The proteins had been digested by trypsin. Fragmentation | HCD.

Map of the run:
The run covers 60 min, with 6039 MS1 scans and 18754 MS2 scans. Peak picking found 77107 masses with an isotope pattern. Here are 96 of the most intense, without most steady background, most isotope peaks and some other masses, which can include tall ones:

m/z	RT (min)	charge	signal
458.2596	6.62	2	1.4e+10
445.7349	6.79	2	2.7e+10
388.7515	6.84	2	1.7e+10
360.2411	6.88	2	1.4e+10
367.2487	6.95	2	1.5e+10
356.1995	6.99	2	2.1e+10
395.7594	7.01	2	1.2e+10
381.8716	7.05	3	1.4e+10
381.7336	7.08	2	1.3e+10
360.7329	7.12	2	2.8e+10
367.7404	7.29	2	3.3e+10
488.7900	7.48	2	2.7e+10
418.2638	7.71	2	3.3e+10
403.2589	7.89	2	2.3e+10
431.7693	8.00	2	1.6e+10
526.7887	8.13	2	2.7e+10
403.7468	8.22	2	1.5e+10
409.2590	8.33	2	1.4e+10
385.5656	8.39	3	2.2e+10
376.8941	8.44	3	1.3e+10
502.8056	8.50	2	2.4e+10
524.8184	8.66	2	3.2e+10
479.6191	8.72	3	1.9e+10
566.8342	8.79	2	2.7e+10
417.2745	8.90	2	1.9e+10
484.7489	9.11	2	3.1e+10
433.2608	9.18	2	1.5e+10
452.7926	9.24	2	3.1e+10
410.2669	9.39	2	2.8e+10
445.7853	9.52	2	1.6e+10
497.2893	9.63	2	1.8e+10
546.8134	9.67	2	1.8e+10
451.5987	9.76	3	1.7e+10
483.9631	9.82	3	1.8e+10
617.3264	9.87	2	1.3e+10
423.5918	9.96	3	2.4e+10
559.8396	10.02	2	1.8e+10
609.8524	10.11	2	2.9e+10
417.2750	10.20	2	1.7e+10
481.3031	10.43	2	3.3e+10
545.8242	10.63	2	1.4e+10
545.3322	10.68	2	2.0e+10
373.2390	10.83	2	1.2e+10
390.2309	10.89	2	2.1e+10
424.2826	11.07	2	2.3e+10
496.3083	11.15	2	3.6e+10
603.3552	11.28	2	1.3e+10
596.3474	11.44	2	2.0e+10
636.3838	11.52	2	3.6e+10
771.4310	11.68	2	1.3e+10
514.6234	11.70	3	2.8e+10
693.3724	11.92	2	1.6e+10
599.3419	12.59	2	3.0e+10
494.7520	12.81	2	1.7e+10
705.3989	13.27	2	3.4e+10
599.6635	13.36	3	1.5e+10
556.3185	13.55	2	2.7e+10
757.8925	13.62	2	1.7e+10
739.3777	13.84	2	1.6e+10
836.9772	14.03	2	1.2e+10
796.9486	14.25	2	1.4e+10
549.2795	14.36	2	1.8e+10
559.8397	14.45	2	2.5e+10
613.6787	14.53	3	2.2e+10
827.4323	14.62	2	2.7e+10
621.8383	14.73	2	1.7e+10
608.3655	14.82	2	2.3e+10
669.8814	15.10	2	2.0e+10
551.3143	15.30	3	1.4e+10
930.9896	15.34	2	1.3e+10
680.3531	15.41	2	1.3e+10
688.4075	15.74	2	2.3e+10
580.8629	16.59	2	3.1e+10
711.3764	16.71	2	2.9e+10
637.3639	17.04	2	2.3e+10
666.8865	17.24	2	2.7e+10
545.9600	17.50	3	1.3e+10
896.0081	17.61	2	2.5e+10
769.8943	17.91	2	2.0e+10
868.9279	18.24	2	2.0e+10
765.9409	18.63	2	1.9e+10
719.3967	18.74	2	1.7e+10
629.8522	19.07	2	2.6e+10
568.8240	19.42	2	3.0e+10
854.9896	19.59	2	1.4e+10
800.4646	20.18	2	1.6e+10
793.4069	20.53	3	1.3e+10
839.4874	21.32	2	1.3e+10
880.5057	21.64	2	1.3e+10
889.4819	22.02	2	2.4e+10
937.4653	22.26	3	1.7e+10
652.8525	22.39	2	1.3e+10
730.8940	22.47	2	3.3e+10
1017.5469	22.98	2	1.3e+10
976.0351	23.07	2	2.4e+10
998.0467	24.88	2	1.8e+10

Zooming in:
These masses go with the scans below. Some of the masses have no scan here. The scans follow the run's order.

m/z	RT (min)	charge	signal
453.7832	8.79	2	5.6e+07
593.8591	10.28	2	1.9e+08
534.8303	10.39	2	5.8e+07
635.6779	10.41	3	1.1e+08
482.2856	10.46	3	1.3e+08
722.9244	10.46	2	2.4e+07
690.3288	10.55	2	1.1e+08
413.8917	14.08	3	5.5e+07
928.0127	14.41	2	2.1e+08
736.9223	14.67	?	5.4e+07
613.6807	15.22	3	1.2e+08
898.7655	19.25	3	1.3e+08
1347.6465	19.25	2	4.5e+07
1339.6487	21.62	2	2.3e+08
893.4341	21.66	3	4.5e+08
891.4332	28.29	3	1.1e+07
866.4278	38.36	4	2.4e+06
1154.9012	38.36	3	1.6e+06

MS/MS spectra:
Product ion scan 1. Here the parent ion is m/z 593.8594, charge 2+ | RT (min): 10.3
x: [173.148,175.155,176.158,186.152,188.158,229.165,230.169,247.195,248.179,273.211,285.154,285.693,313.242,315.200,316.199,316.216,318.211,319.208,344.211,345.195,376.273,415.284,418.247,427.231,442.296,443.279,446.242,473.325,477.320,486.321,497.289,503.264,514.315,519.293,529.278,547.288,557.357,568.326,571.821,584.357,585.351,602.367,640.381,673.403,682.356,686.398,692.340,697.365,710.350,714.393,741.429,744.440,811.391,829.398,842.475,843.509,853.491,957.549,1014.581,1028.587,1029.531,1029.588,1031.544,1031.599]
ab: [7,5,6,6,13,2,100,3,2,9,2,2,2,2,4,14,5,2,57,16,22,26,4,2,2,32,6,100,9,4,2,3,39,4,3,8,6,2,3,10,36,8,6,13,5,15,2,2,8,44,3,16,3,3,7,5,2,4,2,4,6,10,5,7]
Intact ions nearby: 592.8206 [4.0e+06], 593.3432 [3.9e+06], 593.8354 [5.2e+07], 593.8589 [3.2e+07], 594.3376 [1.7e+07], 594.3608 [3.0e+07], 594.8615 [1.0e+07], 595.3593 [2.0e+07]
Peak annotations: 376.27 is y1+, 473.33 is y2+, 602.37 is y3+, 673.40 is y4+, 744.44 is y5+, 843.51 is y6+, 344.21 is b1+, 443.28 is b2+, 514.32 is b3+, 585.35 is b4+, 714.39 is b5+, 584.36 is y3-H2O+, 497.29 is b3-NH3+, 568.33 is b4-NH3+, 697.37 is b5-NH3+, 316.22 is a1+, 415.28 is a2+, 486.32 is a3+, 557.36 is a4+, 686.40 is a5+, 230.17 is whole tag
Rank 1: (tmt)-NVAAEPK(tmt) (high)

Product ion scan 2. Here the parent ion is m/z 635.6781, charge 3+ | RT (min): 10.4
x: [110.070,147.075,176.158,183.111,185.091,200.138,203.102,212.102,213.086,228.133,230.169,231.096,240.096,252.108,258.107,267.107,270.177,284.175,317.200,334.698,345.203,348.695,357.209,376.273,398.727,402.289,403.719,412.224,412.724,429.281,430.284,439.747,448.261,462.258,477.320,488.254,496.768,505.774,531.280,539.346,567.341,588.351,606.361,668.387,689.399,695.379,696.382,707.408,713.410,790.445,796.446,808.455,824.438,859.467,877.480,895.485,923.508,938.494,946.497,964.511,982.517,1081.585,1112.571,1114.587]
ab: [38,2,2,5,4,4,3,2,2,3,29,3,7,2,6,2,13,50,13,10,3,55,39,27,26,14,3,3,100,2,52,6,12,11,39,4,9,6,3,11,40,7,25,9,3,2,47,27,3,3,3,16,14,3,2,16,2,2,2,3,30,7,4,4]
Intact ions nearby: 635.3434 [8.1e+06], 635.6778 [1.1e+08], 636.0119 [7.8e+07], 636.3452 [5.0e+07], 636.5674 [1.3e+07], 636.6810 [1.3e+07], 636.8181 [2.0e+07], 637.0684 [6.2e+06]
Peak annotations: 376.27 is y1+, 477.32 is y2+, 606.36 is y3+, 707.41 is y4+, 808.46 is y5+, 895.49 is y6+, 982.52 is y7+, 1081.59 is y8+, 317.20 is b1+, 430.28 is b2+, 567.34 is b3+, 284.18 is b3++, 696.38 is b4+, 348.70 is b4++, 824.44 is b5+, 412.72 is b5++, 923.51 is b6+, 462.26 is b6++, 505.77 is b7++, 588.35 is y3-H2O+, 689.40 is y4-H2O+, 345.20 is y4-H2O++, 790.45 is y5-H2O+, 877.48 is y6-H2O+, 964.51 is y7-H2O+, 403.72 is b5-H2O++, 496.77 is b7-H2O++, 402.29 is a2+, 539.35 is a3+, 668.39 is a4+, 796.45 is a5+, 185.09 is internal TT-H2O, 200.14 is internal QV-CO, 203.10 is internal TT, 213.09 is internal TE-H2O, 228.13 is internal QV, 231.10 is internal TE, 240.10 is internal EQ-H2O, 258.11 is internal EQ, 267.11 is internal HE, 110.07 is H immonium, 230.17 is whole tag
Rank 1: (tmt)-SIHEQVSSTTETK(tmt) (high)

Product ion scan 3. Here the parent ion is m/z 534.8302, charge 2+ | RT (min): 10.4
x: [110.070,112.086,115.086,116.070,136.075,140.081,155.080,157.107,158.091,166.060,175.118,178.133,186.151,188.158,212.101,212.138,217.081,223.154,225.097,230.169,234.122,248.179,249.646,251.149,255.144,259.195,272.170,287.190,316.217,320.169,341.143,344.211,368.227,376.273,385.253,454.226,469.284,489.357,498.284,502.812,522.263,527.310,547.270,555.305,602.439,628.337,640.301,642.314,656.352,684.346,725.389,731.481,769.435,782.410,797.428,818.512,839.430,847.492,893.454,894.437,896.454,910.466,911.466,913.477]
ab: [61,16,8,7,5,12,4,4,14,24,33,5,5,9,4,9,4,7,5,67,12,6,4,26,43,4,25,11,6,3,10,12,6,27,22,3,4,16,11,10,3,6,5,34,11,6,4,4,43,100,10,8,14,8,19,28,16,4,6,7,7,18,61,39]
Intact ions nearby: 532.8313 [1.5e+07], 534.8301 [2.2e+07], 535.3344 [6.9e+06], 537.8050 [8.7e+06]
Peak annotations: 376.27 is y1+, 489.36 is y2+, 602.44 is y3+, 731.48 is y4+, 818.51 is y5+, 251.15 is b2+, 469.28 is y6-H2O++, 320.17 is b3-H2O+, 223.15 is a2+, 110.07 is H immonium, 230.17 is whole tag
Rank 1: IHSEILK(tmt) (medium)

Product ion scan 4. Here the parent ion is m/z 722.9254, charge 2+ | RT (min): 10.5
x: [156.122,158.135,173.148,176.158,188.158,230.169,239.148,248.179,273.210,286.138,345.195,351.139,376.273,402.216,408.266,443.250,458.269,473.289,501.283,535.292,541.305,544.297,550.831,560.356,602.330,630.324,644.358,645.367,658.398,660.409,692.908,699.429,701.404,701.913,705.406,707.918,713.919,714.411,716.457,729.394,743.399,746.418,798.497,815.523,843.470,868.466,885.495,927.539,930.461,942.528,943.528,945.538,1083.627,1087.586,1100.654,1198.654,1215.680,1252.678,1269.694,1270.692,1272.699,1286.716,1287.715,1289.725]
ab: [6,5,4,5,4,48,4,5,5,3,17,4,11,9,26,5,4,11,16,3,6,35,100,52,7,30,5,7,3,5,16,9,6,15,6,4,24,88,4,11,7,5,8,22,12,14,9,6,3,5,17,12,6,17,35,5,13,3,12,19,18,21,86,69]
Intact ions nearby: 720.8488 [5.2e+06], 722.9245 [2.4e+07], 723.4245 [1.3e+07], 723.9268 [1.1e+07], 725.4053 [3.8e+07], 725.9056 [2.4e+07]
Peak annotations: 376.27 is y1+, 560.36 is y3+, 716.46 is y4+, 815.52 is y5+, 408.27 is y5++, 1100.65 is y8+, 550.83 is y8++, 345.20 is b1+, 402.22 is b2+, 501.28 is b3+, 630.32 is b4+, 729.39 is b5+, 885.50 is b6+, 443.25 is b6++, 535.29 is b8++, 699.43 is y4-NH3+, 798.50 is y5-NH3+, 927.54 is y6-NH3+, 1083.63 is y8-NH3+, 868.47 is b6-NH3+, 473.29 is a3+, 602.33 is a4+, 713.92 is p-H2O++, 714.41 is p-NH3++, 286.14 is internal GVE, 230.17 is whole tag
Rank 1: (tmt)-N(deam)GVEVRPSK(tmt) (high)

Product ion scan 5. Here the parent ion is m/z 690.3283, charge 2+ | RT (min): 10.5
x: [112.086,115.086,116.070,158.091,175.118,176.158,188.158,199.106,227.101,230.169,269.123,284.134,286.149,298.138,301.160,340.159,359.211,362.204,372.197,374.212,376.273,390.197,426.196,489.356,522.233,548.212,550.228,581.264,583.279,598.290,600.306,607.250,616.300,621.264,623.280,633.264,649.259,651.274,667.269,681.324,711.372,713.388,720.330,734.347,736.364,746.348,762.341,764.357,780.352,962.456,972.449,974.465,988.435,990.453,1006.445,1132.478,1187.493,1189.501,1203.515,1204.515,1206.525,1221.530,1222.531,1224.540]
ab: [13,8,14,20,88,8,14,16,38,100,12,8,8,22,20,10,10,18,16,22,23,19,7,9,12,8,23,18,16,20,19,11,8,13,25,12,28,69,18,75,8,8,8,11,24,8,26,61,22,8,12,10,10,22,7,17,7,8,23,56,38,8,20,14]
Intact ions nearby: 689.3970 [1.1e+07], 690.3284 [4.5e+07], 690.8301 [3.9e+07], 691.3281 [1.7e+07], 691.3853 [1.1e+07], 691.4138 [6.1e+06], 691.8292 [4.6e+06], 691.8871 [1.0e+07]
Peak annotations: 175.12 is y1+, 374.21 is y3+, 616.30 is y5+, 990.45 is y8+, 390.20 is b1+, 550.23 is b2+, 651.27 is b3+, 764.36 is b4+, 1006.45 is b6+, 158.09 is y1-NH3+, 286.15 is y2-NH3+, 598.29 is y5-H2O+, 711.37 is y6-H2O+, 972.45 is y8-H2O+, 633.26 is b3-H2O+, 746.35 is b4-H2O+, 988.44 is b6-H2O+, 362.20 is a1+, 522.23 is a2+, 623.28 is a3+, 736.36 is a4+, 681.32 is p-H2O++, 112.09 is R-NH3 immonium, 230.17 is whole tag
Rank 1: (tmt)-C(cam)C(cam)TLP(ox)EAQR (low)

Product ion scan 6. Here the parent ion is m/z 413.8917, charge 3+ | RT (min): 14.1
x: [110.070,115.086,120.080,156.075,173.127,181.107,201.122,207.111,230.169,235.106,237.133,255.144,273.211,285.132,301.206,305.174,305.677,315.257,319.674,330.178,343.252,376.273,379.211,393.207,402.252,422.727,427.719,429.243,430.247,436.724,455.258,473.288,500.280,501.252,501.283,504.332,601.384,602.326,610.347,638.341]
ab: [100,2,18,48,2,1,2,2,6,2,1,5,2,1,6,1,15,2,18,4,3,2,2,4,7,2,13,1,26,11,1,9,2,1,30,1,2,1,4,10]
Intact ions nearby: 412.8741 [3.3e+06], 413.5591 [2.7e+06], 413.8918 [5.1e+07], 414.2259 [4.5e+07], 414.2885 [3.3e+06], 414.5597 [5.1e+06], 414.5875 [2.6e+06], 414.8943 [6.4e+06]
Peak annotations: 156.08 is y1+, 255.14 is y2+, 455.26 is y4+, 602.33 is y5+, 301.21 is b1+, 430.25 is b2+, 501.28 is b3+, 638.34 is b4+, 319.67 is b4++, 393.21 is b5++, 436.72 is b6++, 237.13 is y2-H2O+, 427.72 is b6-H2O++, 273.21 is a1+, 402.25 is a2+, 473.29 is a3+, 610.35 is a4+, 173.13 is internal SL-CO, 201.12 is internal SL, 207.11 is internal FS-CO, 235.11 is internal FS, 285.13 is internal HF, 110.07 is H immonium, 120.08 is F immonium, 230.17 is whole tag
Rank 1: (tmt)-AEAHFSLVH (high)

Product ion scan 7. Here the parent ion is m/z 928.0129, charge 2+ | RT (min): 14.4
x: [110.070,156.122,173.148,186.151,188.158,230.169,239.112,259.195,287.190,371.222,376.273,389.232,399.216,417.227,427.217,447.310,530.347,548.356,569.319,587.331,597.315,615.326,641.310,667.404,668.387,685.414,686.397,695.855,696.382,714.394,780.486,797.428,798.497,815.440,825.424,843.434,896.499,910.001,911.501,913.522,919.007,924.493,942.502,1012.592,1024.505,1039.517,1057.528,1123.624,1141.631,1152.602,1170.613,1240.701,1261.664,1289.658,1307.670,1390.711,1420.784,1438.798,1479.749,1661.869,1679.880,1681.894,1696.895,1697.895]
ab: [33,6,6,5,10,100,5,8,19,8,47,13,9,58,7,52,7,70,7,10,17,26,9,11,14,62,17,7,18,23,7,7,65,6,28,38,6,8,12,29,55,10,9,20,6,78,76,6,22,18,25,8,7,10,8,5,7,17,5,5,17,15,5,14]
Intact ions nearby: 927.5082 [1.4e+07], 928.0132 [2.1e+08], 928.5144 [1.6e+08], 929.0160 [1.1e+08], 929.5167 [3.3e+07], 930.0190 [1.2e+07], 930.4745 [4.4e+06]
Peak annotations: none
Rank 1: unassigned

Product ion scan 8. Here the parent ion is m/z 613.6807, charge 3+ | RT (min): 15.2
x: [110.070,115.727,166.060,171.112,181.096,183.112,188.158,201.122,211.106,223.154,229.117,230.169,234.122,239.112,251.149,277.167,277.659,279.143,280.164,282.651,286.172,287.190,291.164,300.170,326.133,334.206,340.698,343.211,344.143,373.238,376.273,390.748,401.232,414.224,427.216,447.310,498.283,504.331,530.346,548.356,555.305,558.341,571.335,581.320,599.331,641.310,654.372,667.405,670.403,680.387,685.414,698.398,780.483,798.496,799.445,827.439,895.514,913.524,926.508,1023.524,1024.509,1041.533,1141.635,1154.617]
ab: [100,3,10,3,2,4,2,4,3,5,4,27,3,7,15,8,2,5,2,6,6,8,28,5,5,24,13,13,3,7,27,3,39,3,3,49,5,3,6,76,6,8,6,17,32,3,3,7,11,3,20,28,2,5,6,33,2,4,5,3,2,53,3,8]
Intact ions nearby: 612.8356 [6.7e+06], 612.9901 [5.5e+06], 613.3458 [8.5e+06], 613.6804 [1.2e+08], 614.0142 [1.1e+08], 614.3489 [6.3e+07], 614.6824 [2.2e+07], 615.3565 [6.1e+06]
Peak annotations: 376.27 is y1+, 447.31 is y2+, 548.36 is y3+, 685.41 is y4+, 343.21 is y4++, 798.50 is y5+, 913.52 is y6+, 1141.64 is y8+, 287.19 is b1+, 401.23 is b2+, 498.28 is b3+, 599.33 is b4+, 698.40 is b5+, 827.44 is b6+, 926.51 is b7+, 1041.53 is b8+, 1154.62 is b9+, 530.35 is y3-H2O+, 667.41 is y4-H2O+, 334.21 is y4-H2O++, 780.48 is y5-H2O+, 390.75 is y5-H2O++, 895.51 is y6-H2O+, 581.32 is b4-H2O+, 680.39 is b5-H2O+, 1023.52 is b8-H2O+, 1024.51 is b8-NH3+, 373.24 is a2+, 571.34 is a4+, 670.40 is a5+, 799.45 is a6+, 183.11 is internal TV-H2O, 201.12 is internal TV, 211.11 is internal VE-H2O, 223.15 is internal LH-CO, 229.12 is internal VE, 239.11 is internal HT, 251.15 is internal LH, 326.13 is internal EVD-H2O, 344.14 is internal EVD, 427.22 is internal PTVE, 641.31 is internal PTVEVD, 110.07 is H immonium, 230.17 is whole tag
Rank 1: (tmt)-GNPTVEVDLHTAK(tmt) (high)

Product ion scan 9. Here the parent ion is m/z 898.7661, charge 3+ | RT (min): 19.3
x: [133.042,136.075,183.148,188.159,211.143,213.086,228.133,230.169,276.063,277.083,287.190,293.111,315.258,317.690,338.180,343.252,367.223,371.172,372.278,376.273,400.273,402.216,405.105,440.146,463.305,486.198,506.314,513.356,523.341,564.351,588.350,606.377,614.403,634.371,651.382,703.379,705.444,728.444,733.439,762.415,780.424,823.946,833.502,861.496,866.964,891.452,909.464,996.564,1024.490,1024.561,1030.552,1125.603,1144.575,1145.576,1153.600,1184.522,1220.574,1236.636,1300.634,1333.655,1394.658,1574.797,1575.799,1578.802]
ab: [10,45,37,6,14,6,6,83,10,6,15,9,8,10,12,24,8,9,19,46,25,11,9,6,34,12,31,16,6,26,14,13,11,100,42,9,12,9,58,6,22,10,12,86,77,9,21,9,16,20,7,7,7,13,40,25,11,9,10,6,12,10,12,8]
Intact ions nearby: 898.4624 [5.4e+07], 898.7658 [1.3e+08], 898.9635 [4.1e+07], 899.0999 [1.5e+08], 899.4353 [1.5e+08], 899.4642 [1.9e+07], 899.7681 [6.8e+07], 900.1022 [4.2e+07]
Peak annotations: 376.27 is y1+, 463.31 is y2+, 564.35 is y3+, 651.38 is y4+, 780.42 is y5+, 909.46 is y6+, 1024.49 is y7+, 1184.52 is y8+, 1394.66 is y10+, 343.25 is b1+, 506.31 is b2+, 634.37 is b3+, 733.44 is b4+, 861.50 is b5+, 1024.56 is b6+, 1153.60 is b7+, 1300.63 is b8+, 762.42 is y5-H2O+, 891.45 is y6-H2O+, 1236.64 is b8-CH4SO+, 315.26 is a1+, 606.38 is a3+, 705.44 is a4+, 833.50 is a5+, 996.56 is a6+, 1125.60 is a7+, 183.15 is internal PL-CO, 211.14 is internal PL, 228.13 is internal QV, 276.06 is internal C(cam)D, 277.08 is internal EM(ox), 293.11 is internal YE, 371.17 is internal PLC(cam), 405.11 is internal C(cam)DE, 440.15 is internal YEM(ox), 486.20 is internal PLC(cam)D, 133.04 is C(cam) immonium, 136.08 is Y immonium, 230.17 is whole tag
Rank 1: (tmt)-LYQVQYEM(ox)PLC(cam)DEESTSK(tmt) (high)

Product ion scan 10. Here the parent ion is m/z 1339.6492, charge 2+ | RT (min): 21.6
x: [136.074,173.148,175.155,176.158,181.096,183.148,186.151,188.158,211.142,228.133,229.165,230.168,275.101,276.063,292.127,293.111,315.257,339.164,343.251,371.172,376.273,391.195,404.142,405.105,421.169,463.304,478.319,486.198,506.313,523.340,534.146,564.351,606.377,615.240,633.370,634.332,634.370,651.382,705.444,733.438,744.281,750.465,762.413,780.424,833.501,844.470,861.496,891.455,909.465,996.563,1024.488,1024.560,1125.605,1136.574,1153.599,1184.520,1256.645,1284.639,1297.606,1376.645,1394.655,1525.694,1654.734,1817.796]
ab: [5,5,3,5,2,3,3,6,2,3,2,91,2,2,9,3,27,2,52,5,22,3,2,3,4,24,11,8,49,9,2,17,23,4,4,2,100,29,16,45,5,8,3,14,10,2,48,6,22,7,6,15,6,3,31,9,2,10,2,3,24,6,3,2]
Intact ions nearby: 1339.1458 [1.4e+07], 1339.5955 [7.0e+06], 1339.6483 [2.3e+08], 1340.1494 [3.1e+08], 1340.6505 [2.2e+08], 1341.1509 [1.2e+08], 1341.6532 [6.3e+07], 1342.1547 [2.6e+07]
Compared with scan 9, the neutral mass is about 15.99 Da lighter. The peaks in common include scan 9's y2+, y3+, y4+, y5+, y6+, y7+, y8+ and y10+. Moved by the same mass: scan 9's b8+ to 1284.64.
Peak annotations: 376.27 is y1+, 463.30 is y2+, 564.35 is y3+, 651.38 is y4+, 780.42 is y5+, 909.47 is y6+, 1024.49 is y7+, 1184.52 is y8+, 1297.61 is y9+, 1394.66 is y10+, 1525.69 is y11+, 1654.73 is y12+, 1817.80 is y13+, 343.25 is b1+, 506.31 is b2+, 634.37 is b3+, 733.44 is b4+, 861.50 is b5+, 1024.56 is b6+, 1153.60 is b7+, 1284.64 is b8+, 633.37 is y4-H2O+, 762.41 is y5-H2O+, 891.46 is y6-H2O+, 1376.65 is y10-H2O+, 844.47 is b5-NH3+, 1136.57 is b7-NH3+, 315.26 is a1+, 478.32 is a2+, 606.38 is a3+, 705.44 is a4+, 833.50 is a5+, 996.56 is a6+, 1125.61 is a7+, 1256.65 is a8+, 183.15 is internal PL-CO, 211.14 is internal PL, 228.13 is internal QV, 275.10 is internal YE-H2O, 276.06 is internal C(cam)D, 292.13 is internal YQ, 293.11 is internal YE, 371.17 is internal PLC(cam), 391.20 is internal YQV, 405.11 is internal C(cam)DE, 421.17 is internal QYE, 486.20 is internal PLC(cam)D, 534.15 is internal C(cam)DEE, 615.24 is internal PLC(cam)DE, 744.28 is internal PLC(cam)DEE, 136.07 is Y immonium, 230.17 is whole tag
Rank 1: (tmt)-LYQVQYEMPLC(cam)DEESTSK(tmt) (high)

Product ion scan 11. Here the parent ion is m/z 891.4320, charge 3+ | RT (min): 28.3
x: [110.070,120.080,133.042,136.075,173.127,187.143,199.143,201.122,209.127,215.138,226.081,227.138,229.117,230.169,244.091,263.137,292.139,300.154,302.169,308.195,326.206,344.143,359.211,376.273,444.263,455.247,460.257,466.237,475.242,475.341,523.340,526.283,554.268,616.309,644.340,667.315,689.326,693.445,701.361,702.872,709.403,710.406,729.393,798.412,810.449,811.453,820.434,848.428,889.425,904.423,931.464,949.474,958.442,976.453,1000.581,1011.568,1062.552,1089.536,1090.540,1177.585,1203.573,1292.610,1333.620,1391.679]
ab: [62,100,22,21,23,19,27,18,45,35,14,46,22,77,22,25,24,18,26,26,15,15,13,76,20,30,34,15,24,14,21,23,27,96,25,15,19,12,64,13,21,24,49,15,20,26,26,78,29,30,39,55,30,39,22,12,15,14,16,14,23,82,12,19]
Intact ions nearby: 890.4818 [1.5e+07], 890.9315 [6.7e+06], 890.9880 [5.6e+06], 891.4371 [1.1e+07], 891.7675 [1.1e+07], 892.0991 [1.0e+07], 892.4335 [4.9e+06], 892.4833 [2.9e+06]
Peak annotations: none
Rank 1: no confident match

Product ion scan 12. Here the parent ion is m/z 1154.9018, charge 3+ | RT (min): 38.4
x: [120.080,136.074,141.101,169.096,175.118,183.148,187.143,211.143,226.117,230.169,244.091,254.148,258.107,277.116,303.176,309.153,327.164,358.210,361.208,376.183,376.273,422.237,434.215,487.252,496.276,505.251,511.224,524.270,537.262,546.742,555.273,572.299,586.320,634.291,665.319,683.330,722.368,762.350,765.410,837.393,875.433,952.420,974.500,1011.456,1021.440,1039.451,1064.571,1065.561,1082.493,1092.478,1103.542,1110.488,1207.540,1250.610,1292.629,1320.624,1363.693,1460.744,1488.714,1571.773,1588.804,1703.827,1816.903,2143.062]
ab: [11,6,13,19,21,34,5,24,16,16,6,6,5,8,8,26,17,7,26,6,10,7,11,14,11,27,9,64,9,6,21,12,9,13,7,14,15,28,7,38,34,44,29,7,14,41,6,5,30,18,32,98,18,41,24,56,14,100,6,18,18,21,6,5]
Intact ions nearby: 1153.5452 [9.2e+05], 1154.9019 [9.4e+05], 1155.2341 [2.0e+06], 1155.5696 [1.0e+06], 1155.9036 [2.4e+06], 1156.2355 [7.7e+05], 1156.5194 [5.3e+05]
Peak annotations: 175.12 is y1+, 303.18 is y2+, 434.22 is y3+, 505.25 is y4+, 634.29 is y5+, 762.35 is y6+, 875.43 is y7+, 974.50 is y8+, 1103.54 is y9+, 1250.61 is y10+, 1363.69 is y11+, 1460.74 is y12+, 1588.80 is y13+, 1703.83 is y14+, 1816.90 is y15+, 2143.06 is y19+, 361.21 is b1+, 524.27 is b2+, 722.37 is b4+, 837.39 is b5+, 952.42 is b6+, 1039.45 is b7+, 1110.49 is b8+, 1207.54 is b9+, 1320.62 is b10+, 1488.71 is b12+, 1571.77 is y13-NH3+, 1021.44 is b7-H2O+, 1092.48 is b8-H2O+, 496.28 is a2+, 1011.46 is a7+, 1082.49 is a8+, 1292.63 is a10+, 141.10 is internal AP-CO, 169.10 is internal AP, 183.15 is internal PL-CO, 211.14 is internal PL, 226.12 is internal QP, 244.09 is internal DQ, 258.11 is internal QE, 277.12 is internal FE, 327.16 is internal PAGT, 358.21 is internal PLF, 376.18 is internal FEV, 487.25 is internal PLFE, 555.27 is internal PAGTLD, 586.32 is internal PLFEV, 120.08 is F immonium, 136.07 is Y immonium, 230.17 is whole tag
Rank 1: (tmt)-MYPTDDSAPLPAGTLDQPLFEVIQEAMQR (high)

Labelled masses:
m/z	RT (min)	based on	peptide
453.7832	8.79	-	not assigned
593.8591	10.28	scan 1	(tmt)-NVAAEPK(tmt)
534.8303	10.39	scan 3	IHSEILK(tmt) (uncertain)
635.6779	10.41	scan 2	(tmt)-SIHEQVSSTTETK(tmt)
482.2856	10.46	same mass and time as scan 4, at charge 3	(tmt)-N(deam)GVEVRPSK(tmt)
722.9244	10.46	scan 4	(tmt)-N(deam)GVEVRPSK(tmt)
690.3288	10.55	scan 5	(tmt)-C(cam)C(cam)TLP(ox)EAQR (uncertain)
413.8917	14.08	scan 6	(tmt)-AEAHFSLVH
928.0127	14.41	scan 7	not assigned
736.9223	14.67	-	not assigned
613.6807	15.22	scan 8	(tmt)-GNPTVEVDLHTAK(tmt)
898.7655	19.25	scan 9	(tmt)-LYQVQYEM(ox)PLC(cam)DEESTSK(tmt)
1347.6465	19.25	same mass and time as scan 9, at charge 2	(tmt)-LYQVQYEM(ox)PLC(cam)DEESTSK(tmt)
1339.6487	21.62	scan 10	(tmt)-LYQVQYEMPLC(cam)DEESTSK(tmt)
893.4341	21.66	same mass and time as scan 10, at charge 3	(tmt)-LYQVQYEMPLC(cam)DEESTSK(tmt)
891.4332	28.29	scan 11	not assigned
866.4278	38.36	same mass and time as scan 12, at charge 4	(tmt)-MYPTDDSAPLPAGTLDQPLFEVIQEAMQR
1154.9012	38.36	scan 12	(tmt)-MYPTDDSAPLPAGTLDQPLFEVIQEAMQR